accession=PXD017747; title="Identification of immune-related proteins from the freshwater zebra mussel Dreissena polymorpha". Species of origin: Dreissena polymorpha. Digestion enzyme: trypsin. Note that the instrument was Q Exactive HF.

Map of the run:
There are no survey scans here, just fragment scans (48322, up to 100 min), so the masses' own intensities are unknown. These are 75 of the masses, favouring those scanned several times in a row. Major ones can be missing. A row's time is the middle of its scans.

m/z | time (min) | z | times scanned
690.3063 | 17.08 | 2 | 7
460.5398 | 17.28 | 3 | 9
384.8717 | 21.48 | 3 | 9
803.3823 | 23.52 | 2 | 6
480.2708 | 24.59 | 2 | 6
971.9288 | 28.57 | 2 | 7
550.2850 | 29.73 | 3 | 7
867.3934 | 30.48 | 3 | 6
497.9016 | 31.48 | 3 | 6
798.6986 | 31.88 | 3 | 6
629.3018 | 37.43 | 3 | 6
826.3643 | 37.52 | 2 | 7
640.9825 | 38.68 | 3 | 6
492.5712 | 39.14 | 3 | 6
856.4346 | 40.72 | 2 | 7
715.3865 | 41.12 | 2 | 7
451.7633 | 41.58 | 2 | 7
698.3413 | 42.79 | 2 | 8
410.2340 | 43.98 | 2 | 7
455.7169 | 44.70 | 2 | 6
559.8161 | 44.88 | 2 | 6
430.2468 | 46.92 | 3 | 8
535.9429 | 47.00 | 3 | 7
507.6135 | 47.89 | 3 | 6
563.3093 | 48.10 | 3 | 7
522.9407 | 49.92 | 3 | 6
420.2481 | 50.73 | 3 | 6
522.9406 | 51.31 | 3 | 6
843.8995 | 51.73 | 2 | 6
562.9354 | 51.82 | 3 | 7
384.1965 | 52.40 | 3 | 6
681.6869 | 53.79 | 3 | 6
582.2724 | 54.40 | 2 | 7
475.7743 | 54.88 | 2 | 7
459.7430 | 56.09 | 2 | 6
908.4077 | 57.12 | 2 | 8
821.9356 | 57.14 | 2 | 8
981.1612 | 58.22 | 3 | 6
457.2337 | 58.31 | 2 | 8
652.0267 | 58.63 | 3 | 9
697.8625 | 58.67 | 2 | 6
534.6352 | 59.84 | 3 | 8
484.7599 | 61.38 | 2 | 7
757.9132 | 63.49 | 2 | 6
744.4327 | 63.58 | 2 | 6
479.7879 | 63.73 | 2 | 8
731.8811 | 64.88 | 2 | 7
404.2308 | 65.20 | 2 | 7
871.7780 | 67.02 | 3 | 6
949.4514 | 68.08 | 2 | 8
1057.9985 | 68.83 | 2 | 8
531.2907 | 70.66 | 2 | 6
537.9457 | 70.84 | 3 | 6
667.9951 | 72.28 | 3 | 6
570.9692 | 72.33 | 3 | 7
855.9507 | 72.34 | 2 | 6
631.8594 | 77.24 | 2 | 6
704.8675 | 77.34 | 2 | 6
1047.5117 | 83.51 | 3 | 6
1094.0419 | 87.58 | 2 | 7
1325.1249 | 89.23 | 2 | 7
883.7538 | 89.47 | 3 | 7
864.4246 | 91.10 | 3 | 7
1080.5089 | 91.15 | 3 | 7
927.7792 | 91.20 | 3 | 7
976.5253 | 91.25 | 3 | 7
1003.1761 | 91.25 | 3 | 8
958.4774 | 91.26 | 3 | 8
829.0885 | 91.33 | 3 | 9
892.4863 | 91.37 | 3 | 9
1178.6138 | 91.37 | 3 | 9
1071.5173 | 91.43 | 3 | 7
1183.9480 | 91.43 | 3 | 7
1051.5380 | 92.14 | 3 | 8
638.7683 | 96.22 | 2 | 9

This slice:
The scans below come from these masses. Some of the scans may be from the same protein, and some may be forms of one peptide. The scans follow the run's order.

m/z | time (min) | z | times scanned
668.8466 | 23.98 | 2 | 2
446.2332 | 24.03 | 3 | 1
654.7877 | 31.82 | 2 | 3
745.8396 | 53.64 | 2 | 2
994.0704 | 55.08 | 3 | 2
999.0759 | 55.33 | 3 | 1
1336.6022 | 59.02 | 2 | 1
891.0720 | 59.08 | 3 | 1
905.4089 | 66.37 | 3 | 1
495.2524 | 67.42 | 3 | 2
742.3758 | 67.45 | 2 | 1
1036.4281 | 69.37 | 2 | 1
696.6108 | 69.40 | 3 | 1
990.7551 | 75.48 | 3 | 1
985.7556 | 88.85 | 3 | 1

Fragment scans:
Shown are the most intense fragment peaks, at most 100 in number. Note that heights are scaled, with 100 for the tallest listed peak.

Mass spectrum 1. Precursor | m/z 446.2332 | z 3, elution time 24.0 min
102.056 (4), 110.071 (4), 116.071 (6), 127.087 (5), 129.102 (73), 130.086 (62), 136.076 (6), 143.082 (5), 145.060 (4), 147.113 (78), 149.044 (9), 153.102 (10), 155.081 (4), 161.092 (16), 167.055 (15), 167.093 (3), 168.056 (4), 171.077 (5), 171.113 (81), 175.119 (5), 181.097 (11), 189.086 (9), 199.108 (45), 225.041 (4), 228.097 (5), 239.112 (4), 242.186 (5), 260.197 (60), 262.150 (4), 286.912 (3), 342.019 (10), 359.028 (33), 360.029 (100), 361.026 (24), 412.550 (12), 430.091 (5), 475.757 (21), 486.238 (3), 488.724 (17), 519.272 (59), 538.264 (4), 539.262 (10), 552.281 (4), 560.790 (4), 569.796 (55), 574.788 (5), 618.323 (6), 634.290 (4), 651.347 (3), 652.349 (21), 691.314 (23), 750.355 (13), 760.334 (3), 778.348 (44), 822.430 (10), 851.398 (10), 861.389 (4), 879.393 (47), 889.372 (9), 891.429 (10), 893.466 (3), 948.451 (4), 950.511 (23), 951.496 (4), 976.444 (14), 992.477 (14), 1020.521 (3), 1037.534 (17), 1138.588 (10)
Peak labels:
  102.056 imm(E)
  129.102 y1-H2O
  130.086 y1-NH3
  136.076 imm(Y)
  145.060 int. SG
  147.113 y1
  161.092 int. TS-CO
  171.077 int. TS-H2O
  171.113 a2
  181.097 b2-H2O
  189.086 int. TS
  199.108 b2
  242.186 y2-H2O
  260.197 y2
  412.550 y11+++
  475.757 y8++
  519.272 y9++
  560.790 y10-H2O++
  569.796 y10++
  618.323 y11++
  948.451 b9
  950.511 y8
  1020.521 y9-NH3
  1037.534 y9
  1138.588 y10
Assignment: TPTSGANRYEIK
Conf.: 0.99

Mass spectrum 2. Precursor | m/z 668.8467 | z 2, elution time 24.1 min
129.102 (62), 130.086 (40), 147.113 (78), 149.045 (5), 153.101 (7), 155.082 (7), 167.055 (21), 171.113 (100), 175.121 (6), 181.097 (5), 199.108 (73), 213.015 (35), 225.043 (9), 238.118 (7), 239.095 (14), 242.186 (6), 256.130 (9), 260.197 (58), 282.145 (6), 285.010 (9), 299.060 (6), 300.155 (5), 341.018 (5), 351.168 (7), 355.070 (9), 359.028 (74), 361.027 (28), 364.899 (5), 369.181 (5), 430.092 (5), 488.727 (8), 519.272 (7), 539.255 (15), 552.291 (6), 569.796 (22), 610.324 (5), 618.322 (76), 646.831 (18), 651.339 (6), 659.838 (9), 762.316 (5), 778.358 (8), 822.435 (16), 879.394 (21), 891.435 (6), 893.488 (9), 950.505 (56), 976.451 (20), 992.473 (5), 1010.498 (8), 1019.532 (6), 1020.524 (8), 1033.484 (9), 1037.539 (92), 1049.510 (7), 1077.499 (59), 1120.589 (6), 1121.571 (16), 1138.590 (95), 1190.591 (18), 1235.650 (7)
Same neutral mass as scan 1, in a different charge state and at about the same time. Shared peaks include scan 1's y1, y2, y8, y9, y9++, y10, y10++ and y11++.
Peak labels:
  129.102 y1-H2O
  130.086 y1-NH3
  147.113 y1
  171.113 a2
  181.097 b2-H2O
  199.108 b2
  242.186 y2-H2O
  260.197 y2
  282.145 b3-H2O
  300.155 b3
  369.181 b4-H2O
  519.272 y9++
  539.255 b10++
  569.796 y10++
  618.322 y11++
  659.838 precursor-H2O++
  893.488 y7
  950.505 y8
  1019.532 y9-H2O
  1037.539 y9
  1077.499 b10
  1121.571 y10-NH3
  1138.590 y10
  1190.591 b11
  1235.650 y11
Assignment: TPTSGANRYEIK
Conf.: 0.99

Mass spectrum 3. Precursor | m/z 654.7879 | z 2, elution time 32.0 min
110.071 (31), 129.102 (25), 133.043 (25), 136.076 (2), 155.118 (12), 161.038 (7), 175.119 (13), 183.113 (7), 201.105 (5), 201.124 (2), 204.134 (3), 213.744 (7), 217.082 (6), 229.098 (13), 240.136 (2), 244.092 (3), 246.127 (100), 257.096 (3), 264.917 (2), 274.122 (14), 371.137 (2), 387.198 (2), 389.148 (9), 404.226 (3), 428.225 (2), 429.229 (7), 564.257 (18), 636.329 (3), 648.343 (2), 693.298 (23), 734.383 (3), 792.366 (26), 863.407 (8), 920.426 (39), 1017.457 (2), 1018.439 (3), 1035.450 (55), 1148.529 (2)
Peak labels:
  133.043 a1
  175.119 y1
  244.092 int. DGA
  246.127 a2
  274.122 b2
  371.137 b3-H2O
  387.198 y3-NH3
  389.148 b3
  404.226 y3
  564.257 y4
  693.298 y5
  792.366 y6
  863.407 y7
  920.426 y8
  1018.439 y9-NH3
  1035.450 y9
  1148.529 y10
Assignment: C[+57.0215]LDGAVEC[+57.0215]TQR
Conf.: 0.99

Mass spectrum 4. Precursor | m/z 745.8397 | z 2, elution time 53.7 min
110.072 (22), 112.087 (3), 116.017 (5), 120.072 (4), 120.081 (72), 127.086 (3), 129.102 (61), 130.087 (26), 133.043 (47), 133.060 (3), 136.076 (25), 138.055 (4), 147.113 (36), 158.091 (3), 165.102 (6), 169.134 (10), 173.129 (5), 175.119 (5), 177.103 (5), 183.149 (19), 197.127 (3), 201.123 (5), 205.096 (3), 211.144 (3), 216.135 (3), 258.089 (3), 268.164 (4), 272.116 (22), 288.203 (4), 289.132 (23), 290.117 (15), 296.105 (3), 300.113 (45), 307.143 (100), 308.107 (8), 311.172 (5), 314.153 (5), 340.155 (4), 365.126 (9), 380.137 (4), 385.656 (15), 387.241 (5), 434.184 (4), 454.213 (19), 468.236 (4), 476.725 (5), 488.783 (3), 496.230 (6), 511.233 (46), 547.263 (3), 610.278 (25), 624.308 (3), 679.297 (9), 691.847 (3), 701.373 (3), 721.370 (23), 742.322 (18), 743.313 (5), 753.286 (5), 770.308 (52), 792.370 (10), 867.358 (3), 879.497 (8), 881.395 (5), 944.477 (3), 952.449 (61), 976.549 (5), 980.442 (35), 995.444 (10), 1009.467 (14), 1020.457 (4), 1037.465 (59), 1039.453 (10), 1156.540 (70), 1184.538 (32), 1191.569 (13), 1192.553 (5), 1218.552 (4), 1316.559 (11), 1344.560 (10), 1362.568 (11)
Peak labels:
  112.087 imm(R-NH3)
  116.017 a1
  120.081 imm(F)
  129.102 y1-H2O
  130.087 y1-NH3
  133.043 imm(C(cam))
  147.113 y1
  169.134 int. PV-CO
  177.103 int. GF-CO
  183.149 int. PI-CO
  197.127 int. PV
  205.096 int. GF
  211.144 int. PI
  258.089 int. C[+57.0215]P
  268.164 int. PIG
  272.116 a2
  289.132 y2-H2O
  290.117 y2-NH3
  300.113 b2
  307.143 y2
  308.107 int. FC[+57.0215]
  311.172 int. PVN
  365.126 int. GFC[+57.0215]
  380.137 b3-NH3
  385.656 b6++
  434.184 b7++
  454.213 y3
  468.236 a4
  496.230 b4
  511.233 y4
  610.278 b5
  721.370 y6
  753.286 b6-NH3
  770.308 b6
  867.358 b7
  881.395 y7
  952.449 a8
  980.442 b8
  995.444 y8
  1009.467 a9
  1037.465 b9
  1156.540 a10
  1184.538 b10
  1191.569 y10
  1344.560 b11
Assignment: C[+39.9949]RPVNC[+57.0215]PIGFC[+57.0215]K
Conf.: 0.75
Other candidates: anything else (prob. 0.25)

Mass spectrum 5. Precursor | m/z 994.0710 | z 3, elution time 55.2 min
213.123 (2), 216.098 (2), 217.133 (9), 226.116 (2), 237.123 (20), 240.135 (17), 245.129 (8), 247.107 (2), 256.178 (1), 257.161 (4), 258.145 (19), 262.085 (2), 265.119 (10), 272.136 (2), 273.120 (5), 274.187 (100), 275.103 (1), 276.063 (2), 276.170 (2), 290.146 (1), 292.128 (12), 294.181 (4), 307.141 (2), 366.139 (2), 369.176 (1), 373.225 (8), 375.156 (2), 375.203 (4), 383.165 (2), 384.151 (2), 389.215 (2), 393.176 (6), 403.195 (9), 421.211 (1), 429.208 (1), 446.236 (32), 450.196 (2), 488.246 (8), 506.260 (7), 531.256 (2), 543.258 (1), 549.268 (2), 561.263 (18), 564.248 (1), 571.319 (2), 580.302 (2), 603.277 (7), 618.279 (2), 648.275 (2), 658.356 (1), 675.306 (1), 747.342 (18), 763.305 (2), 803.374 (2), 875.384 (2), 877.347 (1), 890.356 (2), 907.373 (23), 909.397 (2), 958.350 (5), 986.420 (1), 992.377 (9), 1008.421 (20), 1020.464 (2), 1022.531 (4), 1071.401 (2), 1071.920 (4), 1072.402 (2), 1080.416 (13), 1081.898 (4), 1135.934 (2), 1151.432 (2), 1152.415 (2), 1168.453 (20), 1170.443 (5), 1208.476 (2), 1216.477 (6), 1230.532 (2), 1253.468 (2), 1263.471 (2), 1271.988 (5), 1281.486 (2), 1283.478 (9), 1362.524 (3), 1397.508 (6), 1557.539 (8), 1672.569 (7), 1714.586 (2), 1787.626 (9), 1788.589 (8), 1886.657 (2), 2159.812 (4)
Peak labels:
  216.098 int. QS
  217.133 int. PF-CO
  226.116 int. QP
  237.123 int. TY-CO
  240.135 b3-H2O
  245.129 int. PF
  247.107 int. TY-H2O
  256.178 y2-H2O
  257.161 y2-NH3
  258.145 b3
  262.085 int. C[+57.0215]T
  265.119 int. TY
  273.120 int. QSG
  274.187 y2
  276.063 int. DC[+57.0215]
  276.170 int. FK
  292.128 int. YQ
  373.225 int. PFK
  389.215 y3
  393.176 int. TYQ
  403.195 b4-H2O
  421.211 b4
  429.208 y4-NH3
  446.236 y4
  531.256 b5-H2O
  543.258 y5-H2O
  549.268 b5
  561.263 y5
  603.277 int. PFKDD
  675.306 b7-H2O
  747.342 y6
  763.305 int. PFKDDC[+57.0215]
  803.374 b8-H2O
  907.373 y7
  958.350 y15++
  1008.421 y8
  1071.401 y17-H2O++
  1080.416 y17++
  1135.934 y18-NH3++
  1151.432 y9-NH3
  1168.453 y9
  1216.477 y20++
  1271.988 y21-NH3++
  1283.478 y10
  1397.508 y11
  1557.539 y12
  1672.569 y13
  2159.812 y17
Assignment: GVTYQSGQPFKDDC[+57.0215]NDC[+57.0215]TC[+57.0215]WDGDVR
Conf.: 0.99

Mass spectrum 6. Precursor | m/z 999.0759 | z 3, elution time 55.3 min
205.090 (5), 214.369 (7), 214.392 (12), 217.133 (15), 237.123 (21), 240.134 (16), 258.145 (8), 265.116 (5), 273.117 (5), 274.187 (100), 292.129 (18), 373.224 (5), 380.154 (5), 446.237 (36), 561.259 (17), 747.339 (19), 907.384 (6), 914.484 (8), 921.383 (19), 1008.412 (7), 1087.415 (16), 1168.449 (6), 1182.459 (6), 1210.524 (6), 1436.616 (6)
Peak labels:
  237.123 int. TY-CO
  240.134 b3-H2O
  258.145 b3
  265.116 int. TY
  273.117 int. QSG
  274.187 y2
  292.129 int. YQ
  373.224 int. PFK
  921.383 y7
  1087.415 y17++
  1182.459 y9
Assignment: GVTYQSGQPFKDDC[+57.0215]NDC[+57.0215]TC[+57.0215]WDGEVR at M+1
Conf.: 0.60
Other candidates: anything else (prob. 0.40)

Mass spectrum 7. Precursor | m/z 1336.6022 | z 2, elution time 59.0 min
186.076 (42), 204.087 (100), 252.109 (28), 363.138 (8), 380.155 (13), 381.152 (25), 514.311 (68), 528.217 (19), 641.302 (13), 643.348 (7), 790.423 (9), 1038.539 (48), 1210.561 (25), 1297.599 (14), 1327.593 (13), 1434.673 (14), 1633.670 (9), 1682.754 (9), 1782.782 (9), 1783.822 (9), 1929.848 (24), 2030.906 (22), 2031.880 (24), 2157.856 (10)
Peak labels:
  252.109 b2
  363.138 b3-H2O
  381.152 b3
  514.311 y4
  528.217 b4
  641.302 b5
  643.348 y5
  790.423 y6
  1038.539 y8
  1210.561 y10
  1297.599 y11
  1327.593 precursor-NH3++
  1434.673 y12
  1633.670 b14
  1782.782 y15
  1929.848 y16
  2030.906 y17
  2157.856 b18
Assignment: HNEFLTFTC[+57.0215]SHSGDTFFEPNKR at M+1
Conf.: 0.99

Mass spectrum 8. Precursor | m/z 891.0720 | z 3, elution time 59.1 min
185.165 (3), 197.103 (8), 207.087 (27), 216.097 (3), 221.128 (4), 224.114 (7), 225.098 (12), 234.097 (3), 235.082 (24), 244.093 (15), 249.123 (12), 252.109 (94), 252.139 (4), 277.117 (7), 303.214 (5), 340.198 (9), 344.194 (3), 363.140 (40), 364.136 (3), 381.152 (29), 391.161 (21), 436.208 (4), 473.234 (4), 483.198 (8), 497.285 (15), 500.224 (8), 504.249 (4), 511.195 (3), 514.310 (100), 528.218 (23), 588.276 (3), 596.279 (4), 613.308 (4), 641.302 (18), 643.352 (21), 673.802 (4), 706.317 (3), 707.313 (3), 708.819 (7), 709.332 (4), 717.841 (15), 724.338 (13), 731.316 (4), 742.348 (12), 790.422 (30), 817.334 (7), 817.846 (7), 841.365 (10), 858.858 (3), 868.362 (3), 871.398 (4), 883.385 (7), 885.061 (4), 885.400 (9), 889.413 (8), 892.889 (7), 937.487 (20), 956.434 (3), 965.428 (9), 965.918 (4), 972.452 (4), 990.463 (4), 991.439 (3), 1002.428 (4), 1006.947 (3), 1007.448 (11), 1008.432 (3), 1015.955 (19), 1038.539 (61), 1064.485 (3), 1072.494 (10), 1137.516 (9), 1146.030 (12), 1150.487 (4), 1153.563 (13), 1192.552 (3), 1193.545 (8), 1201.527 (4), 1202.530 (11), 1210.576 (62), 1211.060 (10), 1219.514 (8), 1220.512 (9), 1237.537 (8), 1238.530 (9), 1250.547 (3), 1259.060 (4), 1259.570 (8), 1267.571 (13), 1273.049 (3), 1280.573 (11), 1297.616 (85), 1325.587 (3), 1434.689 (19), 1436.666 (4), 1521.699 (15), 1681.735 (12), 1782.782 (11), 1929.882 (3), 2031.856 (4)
Peak labels:
  197.103 int. SH-CO
  207.087 int. SH-H2O
  216.097 int. NE-CO
  221.128 int. TF-CO
  224.114 a2
  225.098 int. SH
  234.097 b2-H2O
  235.082 b2-NH3
  244.093 int. NE
  249.123 int. TF
  252.109 b2
  277.117 int. EF
  303.214 y2
  340.198 int. PNK
  363.140 b3-H2O
  381.152 b3
  391.161 int. NEF
  436.208 b7-H2O++
  497.285 y4-NH3
  500.224 a4
  511.195 b4-NH3
  514.310 y4
  528.218 b4
  613.308 a5
  641.302 b5
  643.352 y5
  709.332 y12-NH3++
  717.841 y12++
  724.338 b6-H2O
  731.316 b12++
  742.348 b6
  790.422 y6
  817.334 b14++
  841.365 y14++
  858.858 b15-H2O++
  871.398 b7-H2O
  883.385 y15-NH3++
  885.061 precursor-H2O+++
  885.400 precursor-NH3+++
  889.413 b7
  937.487 y7
  956.434 y16-H2O++
  965.428 y16++
  972.452 b8-H2O
  990.463 b8
  1006.947 y17-H2O++
  1007.448 y17-NH3++
  1015.955 y17++
  1038.539 y8
  1072.494 y18++
  1137.516 y19-NH3++
  1146.030 y19++
  1150.487 b9
  1153.563 y9
  1193.545 y10-NH3
  1210.576 y10
  1219.514 b10-H2O
  1220.512 b10-NH3
  1237.537 b10
  1238.530 b10 isotope
  1259.060 y21-NH3++
  1259.570 y21-NH3++ isotope
  1267.571 y21++
  1280.573 y11-NH3
  1297.616 y11
  1434.689 y12
  1521.699 y13
  1681.735 y14
  1782.782 y15
Assignment: HNEFLTFTC[+57.0215]SHSGDTFFEPNKR
Conf.: 0.99

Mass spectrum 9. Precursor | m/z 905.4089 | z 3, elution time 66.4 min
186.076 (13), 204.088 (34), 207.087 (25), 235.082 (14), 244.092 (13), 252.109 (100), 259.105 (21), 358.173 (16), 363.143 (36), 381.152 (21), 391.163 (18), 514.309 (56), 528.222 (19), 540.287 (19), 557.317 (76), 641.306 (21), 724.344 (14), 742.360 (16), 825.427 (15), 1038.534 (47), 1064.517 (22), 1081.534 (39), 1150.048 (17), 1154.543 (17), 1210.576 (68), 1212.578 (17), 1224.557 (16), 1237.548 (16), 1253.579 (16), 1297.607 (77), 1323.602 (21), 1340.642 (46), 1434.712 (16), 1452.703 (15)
Peak labels:
  235.082 b2-NH3
  244.092 int. NE
  252.109 b2
  363.143 b3-H2O
  381.152 b3
  391.163 int. NEF
  528.222 b4
  540.287 y4-NH3
  557.317 y4
  641.306 b5
  724.344 b6-H2O
  742.360 b6
  1064.517 y8-NH3
  1081.534 y8
  1237.548 b10
  1253.579 y10
  1323.602 y11-NH3
  1340.642 y11
Assignment: HNEFLTFTC[+57.0215]SHSGDTFFEPNK[+43.0058]R
Conf.: 0.40
Other candidates: anything else (prob. 0.60)

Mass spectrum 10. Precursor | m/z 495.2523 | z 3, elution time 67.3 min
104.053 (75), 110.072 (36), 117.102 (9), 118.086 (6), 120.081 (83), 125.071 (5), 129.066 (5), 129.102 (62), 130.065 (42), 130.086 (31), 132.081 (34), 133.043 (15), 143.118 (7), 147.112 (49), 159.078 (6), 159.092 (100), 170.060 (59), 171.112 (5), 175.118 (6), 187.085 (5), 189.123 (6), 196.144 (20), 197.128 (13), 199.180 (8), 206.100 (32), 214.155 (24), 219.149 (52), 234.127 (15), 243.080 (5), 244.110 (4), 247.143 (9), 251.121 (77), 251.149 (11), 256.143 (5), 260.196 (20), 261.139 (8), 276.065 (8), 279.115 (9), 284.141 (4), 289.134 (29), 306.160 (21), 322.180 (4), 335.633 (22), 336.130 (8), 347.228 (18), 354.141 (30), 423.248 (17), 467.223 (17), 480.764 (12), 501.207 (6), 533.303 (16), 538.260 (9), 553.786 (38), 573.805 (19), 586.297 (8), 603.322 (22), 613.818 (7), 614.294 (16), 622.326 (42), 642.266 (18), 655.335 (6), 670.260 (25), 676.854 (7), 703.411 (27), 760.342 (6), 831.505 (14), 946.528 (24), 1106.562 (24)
Peak labels:
  104.053 imm(M)
  120.081 imm(F)
  129.102 y1-H2O
  130.086 y1-NH3
  133.043 imm(C(cam))
  143.118 int. GL-CO
  147.112 y1
  159.092 imm(W)
  171.112 int. GL
  219.149 int. FV-CO
  247.143 int. FV
  251.121 a2
  260.196 y2
  276.065 int. C[+57.0215]D
  279.115 b2
  347.228 y3
  467.223 b8-H2O++
  533.303 y4
  553.786 y9++
  603.322 y10++
  676.854 y11++
  703.411 y6
  831.505 y7
  946.528 y8
  1106.562 y9
Assignment: MFVC[+57.0215]DKGLWSLK
Conf.: 0.99

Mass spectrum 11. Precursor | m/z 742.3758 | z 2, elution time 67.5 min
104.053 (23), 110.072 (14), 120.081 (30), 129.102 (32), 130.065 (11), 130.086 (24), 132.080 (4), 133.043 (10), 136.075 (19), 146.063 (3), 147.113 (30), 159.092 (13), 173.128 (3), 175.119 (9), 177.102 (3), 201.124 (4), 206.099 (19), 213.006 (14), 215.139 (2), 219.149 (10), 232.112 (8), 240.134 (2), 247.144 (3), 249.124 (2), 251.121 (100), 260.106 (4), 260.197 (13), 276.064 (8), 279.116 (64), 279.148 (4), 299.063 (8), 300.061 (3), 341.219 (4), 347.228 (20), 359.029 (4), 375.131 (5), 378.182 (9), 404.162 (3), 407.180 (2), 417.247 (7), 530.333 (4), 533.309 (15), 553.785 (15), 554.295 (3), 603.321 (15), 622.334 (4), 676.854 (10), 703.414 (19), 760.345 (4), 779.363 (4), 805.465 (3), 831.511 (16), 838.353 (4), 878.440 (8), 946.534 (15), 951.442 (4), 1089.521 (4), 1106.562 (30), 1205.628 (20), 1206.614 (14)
Same neutral mass as scan 10, in a different charge state and at about the same time. Shared peaks include scan 10's y4, y6, y7, y8, y9, y9++, y10++ and y11++.
Peak labels:
  104.053 imm(M)
  120.081 imm(F)
  129.102 y1-H2O
  130.086 y1-NH3
  133.043 imm(C(cam))
  147.113 y1
  159.092 imm(W)
  173.128 int. SL-CO
  201.124 int. SL
  219.149 int. FV-CO
  232.112 int. VC[+57.0215]-CO
  247.144 int. FV
  251.121 a2
  260.106 int. VC[+57.0215]
  260.197 y2
  276.064 int. C[+57.0215]D
  279.116 b2
  347.228 y3
  375.131 int. VC[+57.0215]D
  378.182 b3
  404.162 int. C[+57.0215]DK
  533.309 y4
  553.785 y9++
  603.321 y10++
  676.854 y11++
  703.414 y6
  831.511 y7
  838.353 b7
  946.534 y8
  951.442 b8
  1106.562 y9
  1205.628 y10
Assignment: MFVC[+57.0215]DKGLWSLK
Conf.: 0.99

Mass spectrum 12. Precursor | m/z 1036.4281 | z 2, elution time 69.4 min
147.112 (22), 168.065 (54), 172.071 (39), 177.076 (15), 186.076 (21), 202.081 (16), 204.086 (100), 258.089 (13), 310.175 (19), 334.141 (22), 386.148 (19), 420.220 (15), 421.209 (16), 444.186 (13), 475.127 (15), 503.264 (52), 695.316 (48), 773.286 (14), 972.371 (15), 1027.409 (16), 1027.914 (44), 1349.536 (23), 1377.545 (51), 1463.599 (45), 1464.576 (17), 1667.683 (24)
Peak labels:
  147.112 y1
  258.089 int. PC[+57.0215]
  310.175 y2
  334.141 b3
  386.148 int. QPC[+57.0215]
  421.209 y3-NH3
  444.186 b5-H2O
  695.316 y5
  1027.409 precursor-H2O++
  1027.914 precursor-NH3++
  1377.545 b12
  1463.599 y11
  1667.683 y13
Assignment: EGFAGFSC[+57.0215]EIEQPC[+57.0215]QYK with a sodium ion in place of a proton (+21.982 Da); the site is not settled
Conf.: 0.40
Other candidates: anything else (prob. 0.60)

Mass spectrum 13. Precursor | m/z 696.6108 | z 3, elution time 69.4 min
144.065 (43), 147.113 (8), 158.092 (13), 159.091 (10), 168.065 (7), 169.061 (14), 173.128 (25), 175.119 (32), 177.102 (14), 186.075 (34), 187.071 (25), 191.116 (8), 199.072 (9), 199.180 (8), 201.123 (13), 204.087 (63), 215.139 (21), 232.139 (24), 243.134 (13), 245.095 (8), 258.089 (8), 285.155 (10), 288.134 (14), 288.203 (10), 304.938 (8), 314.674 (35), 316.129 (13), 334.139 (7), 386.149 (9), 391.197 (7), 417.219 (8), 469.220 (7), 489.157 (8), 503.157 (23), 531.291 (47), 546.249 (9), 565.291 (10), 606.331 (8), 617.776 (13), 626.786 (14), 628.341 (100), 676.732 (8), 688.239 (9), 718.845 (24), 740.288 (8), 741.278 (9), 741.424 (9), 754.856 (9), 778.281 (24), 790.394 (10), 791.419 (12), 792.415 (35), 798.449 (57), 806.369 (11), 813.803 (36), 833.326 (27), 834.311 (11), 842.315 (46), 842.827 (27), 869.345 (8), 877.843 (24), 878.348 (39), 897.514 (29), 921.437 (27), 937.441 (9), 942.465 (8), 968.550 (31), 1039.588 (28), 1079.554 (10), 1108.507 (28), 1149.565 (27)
Peak labels:
  147.113 y1
  169.061 b2-H2O
  187.071 b2
  316.129 b3-H2O
  334.139 b3
  740.288 y11++
  833.326 y13-H2O++
  877.843 y14++
  878.348 y14++ isotope
Assignment: EGFAGFSC[+57.0215]EIEQPC[+57.0215]QYK + a calcium ion in place of two protons (+37.947 Da) (site open)
Conf.: 0.40
Other candidates: anything else (prob. 0.60)

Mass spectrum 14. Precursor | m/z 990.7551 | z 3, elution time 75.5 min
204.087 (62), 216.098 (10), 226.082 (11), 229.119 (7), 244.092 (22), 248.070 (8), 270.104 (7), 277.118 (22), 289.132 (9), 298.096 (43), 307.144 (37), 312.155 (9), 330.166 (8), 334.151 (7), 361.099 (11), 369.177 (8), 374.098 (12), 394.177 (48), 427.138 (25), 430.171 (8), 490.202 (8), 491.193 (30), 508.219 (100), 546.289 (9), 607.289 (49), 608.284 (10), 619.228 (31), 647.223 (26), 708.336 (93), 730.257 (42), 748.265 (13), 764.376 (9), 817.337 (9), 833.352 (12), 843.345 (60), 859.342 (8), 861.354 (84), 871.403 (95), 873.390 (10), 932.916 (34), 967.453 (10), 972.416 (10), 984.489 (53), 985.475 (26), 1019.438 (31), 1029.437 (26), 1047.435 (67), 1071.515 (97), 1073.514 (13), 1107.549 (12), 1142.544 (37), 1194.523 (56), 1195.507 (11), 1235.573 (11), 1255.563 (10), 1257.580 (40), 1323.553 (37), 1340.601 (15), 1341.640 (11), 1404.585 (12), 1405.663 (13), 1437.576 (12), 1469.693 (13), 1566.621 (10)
Peak labels:
  216.098 int. EN-CO
  226.082 int. EN-H2O
  244.092 int. EN
  248.070 int. SC[+57.0215]
  270.104 a2
  277.118 int. FE
  289.132 y2-H2O
  298.096 b2
  307.144 y2
  394.177 y3
  427.138 b3
  490.202 y4-H2O
  491.193 y4-NH3
  508.219 y4
  607.289 y5
  619.228 a5
  647.223 b5
  708.336 y6
  730.257 b6-H2O
  748.265 b6
  843.345 b7-H2O
  861.354 b7
  871.403 y7
  967.453 y8-NH3
  984.489 y8
  1019.438 a8
  1029.437 b8-H2O
  1047.435 b8
  1071.515 y9
  1142.544 y10
  1194.523 b9
  1257.580 y11
  1323.553 b10
  1437.576 b11
  1566.621 b12
Assignment: C[+57.0215]HEGYTLWFENEM[+15.9949]DASLYTVNSC[+57.0215]K
Conf.: 0.99

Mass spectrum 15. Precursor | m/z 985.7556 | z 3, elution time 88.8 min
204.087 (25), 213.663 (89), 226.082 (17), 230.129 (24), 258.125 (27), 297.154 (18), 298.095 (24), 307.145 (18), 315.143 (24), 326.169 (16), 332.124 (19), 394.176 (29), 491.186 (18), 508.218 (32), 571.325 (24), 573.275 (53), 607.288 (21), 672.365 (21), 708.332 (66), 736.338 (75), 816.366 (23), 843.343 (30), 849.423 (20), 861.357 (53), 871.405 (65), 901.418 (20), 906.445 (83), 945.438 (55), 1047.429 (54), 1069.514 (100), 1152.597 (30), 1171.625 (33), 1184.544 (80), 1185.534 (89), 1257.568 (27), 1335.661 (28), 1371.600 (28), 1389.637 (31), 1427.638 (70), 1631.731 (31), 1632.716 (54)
Peak labels:
  298.095 b2
  307.145 y2
  394.176 y3
  491.186 y4-NH3
  508.218 y4
  607.288 y5
  708.332 y6
  816.366 y14++
  843.343 b7-H2O
  861.357 b7
  871.405 y7
  1047.429 b8
  1257.568 y11
  1371.600 y12-NH3
  1631.731 y14
Assignment: C[+57.0215]HEGYTLWFENEMDASLYTVNSC[+57.0215]K at M+1
Conf.: 0.90

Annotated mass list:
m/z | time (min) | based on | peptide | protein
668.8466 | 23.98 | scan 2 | TPTSGANRYEIK | Sushi, von Willebrand factor type A, EGF and pentraxin domain-containing protein 1 (A0A9D4J685)
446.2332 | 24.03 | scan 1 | TPTSGANRYEIK | Sushi, von Willebrand factor type A, EGF and pentraxin domain-containing protein 1 (A0A9D4J685)
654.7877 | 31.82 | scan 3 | C[+57.0215]LDGAVEC[+57.0215]TQR | Sushi, von Willebrand factor type A, EGF and pentraxin domain-containing protein 1 (A0A9D4J685)
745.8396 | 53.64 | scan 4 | C[+39.9949]RPVNC[+57.0215]PIGFC[+57.0215]K (uncertain) | Sushi, von Willebrand factor type A, EGF and pentraxin domain-containing protein 1 (A0A9D4J685), if the peptide is right
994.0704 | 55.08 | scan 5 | GVTYQSGQPFKDDC[+57.0215]NDC[+57.0215]TC[+57.0215]WDGDVR | Sushi, von Willebrand factor type A, EGF and pentraxin domain-containing protein 1 (A0A9D4J685)
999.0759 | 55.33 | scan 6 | GVTYQSGQPFKDDC[+57.0215]NDC[+57.0215]TC[+57.0215]WDGEVR at M+1 (uncertain) | Sushi, von Willebrand factor type A, EGF and pentraxin domain-containing protein 1 (A0A9D4J685), if the peptide is right
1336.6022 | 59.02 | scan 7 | HNEFLTFTC[+57.0215]SHSGDTFFEPNKR at M+1 | Sushi, von Willebrand factor type A, EGF and pentraxin domain-containing protein 1 (A0A9D4J685)
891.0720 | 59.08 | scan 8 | HNEFLTFTC[+57.0215]SHSGDTFFEPNKR | Sushi, von Willebrand factor type A, EGF and pentraxin domain-containing protein 1 (A0A9D4J685)
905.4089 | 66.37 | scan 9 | HNEFLTFTC[+57.0215]SHSGDTFFEPNK[+43.0058]R (only a guess) | Sushi, von Willebrand factor type A, EGF and pentraxin domain-containing protein 1 (A0A9D4J685), if the peptide is right
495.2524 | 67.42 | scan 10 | MFVC[+57.0215]DKGLWSLK | Sushi, von Willebrand factor type A, EGF and pentraxin domain-containing protein 1 (A0A9D4J685)
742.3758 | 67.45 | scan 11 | MFVC[+57.0215]DKGLWSLK | Sushi, von Willebrand factor type A, EGF and pentraxin domain-containing protein 1 (A0A9D4J685)
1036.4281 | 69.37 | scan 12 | EGFAGFSC[+57.0215]EIEQPC[+57.0215]QYK and a sodium ion in place of a proton (+21.982 Da), position not fixed by the fragments (only a guess) | Sushi, von Willebrand factor type A, EGF and pentraxin domain-containing protein 1 (A0A9D4J685), if the peptide is right
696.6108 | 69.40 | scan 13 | EGFAGFSC[+57.0215]EIEQPC[+57.0215]QYK + a calcium ion in place of two protons (+37.947 Da) (site open) (only a guess) | Sushi, von Willebrand factor type A, EGF and pentraxin domain-containing protein 1 (A0A9D4J685), if the peptide is right
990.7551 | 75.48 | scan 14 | C[+57.0215]HEGYTLWFENEM[+15.9949]DASLYTVNSC[+57.0215]K | Sushi, von Willebrand factor type A, EGF and pentraxin domain-containing protein 1 (A0A9D4J685)
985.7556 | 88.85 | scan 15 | C[+57.0215]HEGYTLWFENEMDASLYTVNSC[+57.0215]K at M+1 | Sushi, von Willebrand factor type A, EGF and pentraxin domain-containing protein 1 (A0A9D4J685)

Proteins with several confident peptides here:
- Scans 1, 2, 3, 5, 7, 8, 10, 11, 14 and 15: 6 peptides of Sushi, von Willebrand factor type A, EGF and pentraxin domain-containing protein 1 (DPMN_153624, A0A9D4J685). These scans cover residues 944-967, 1008-1053, 1205-1215 and 1265-1289 of its 1313 residues. Scans 4, 6, 9, 12 and 13 may belong here too.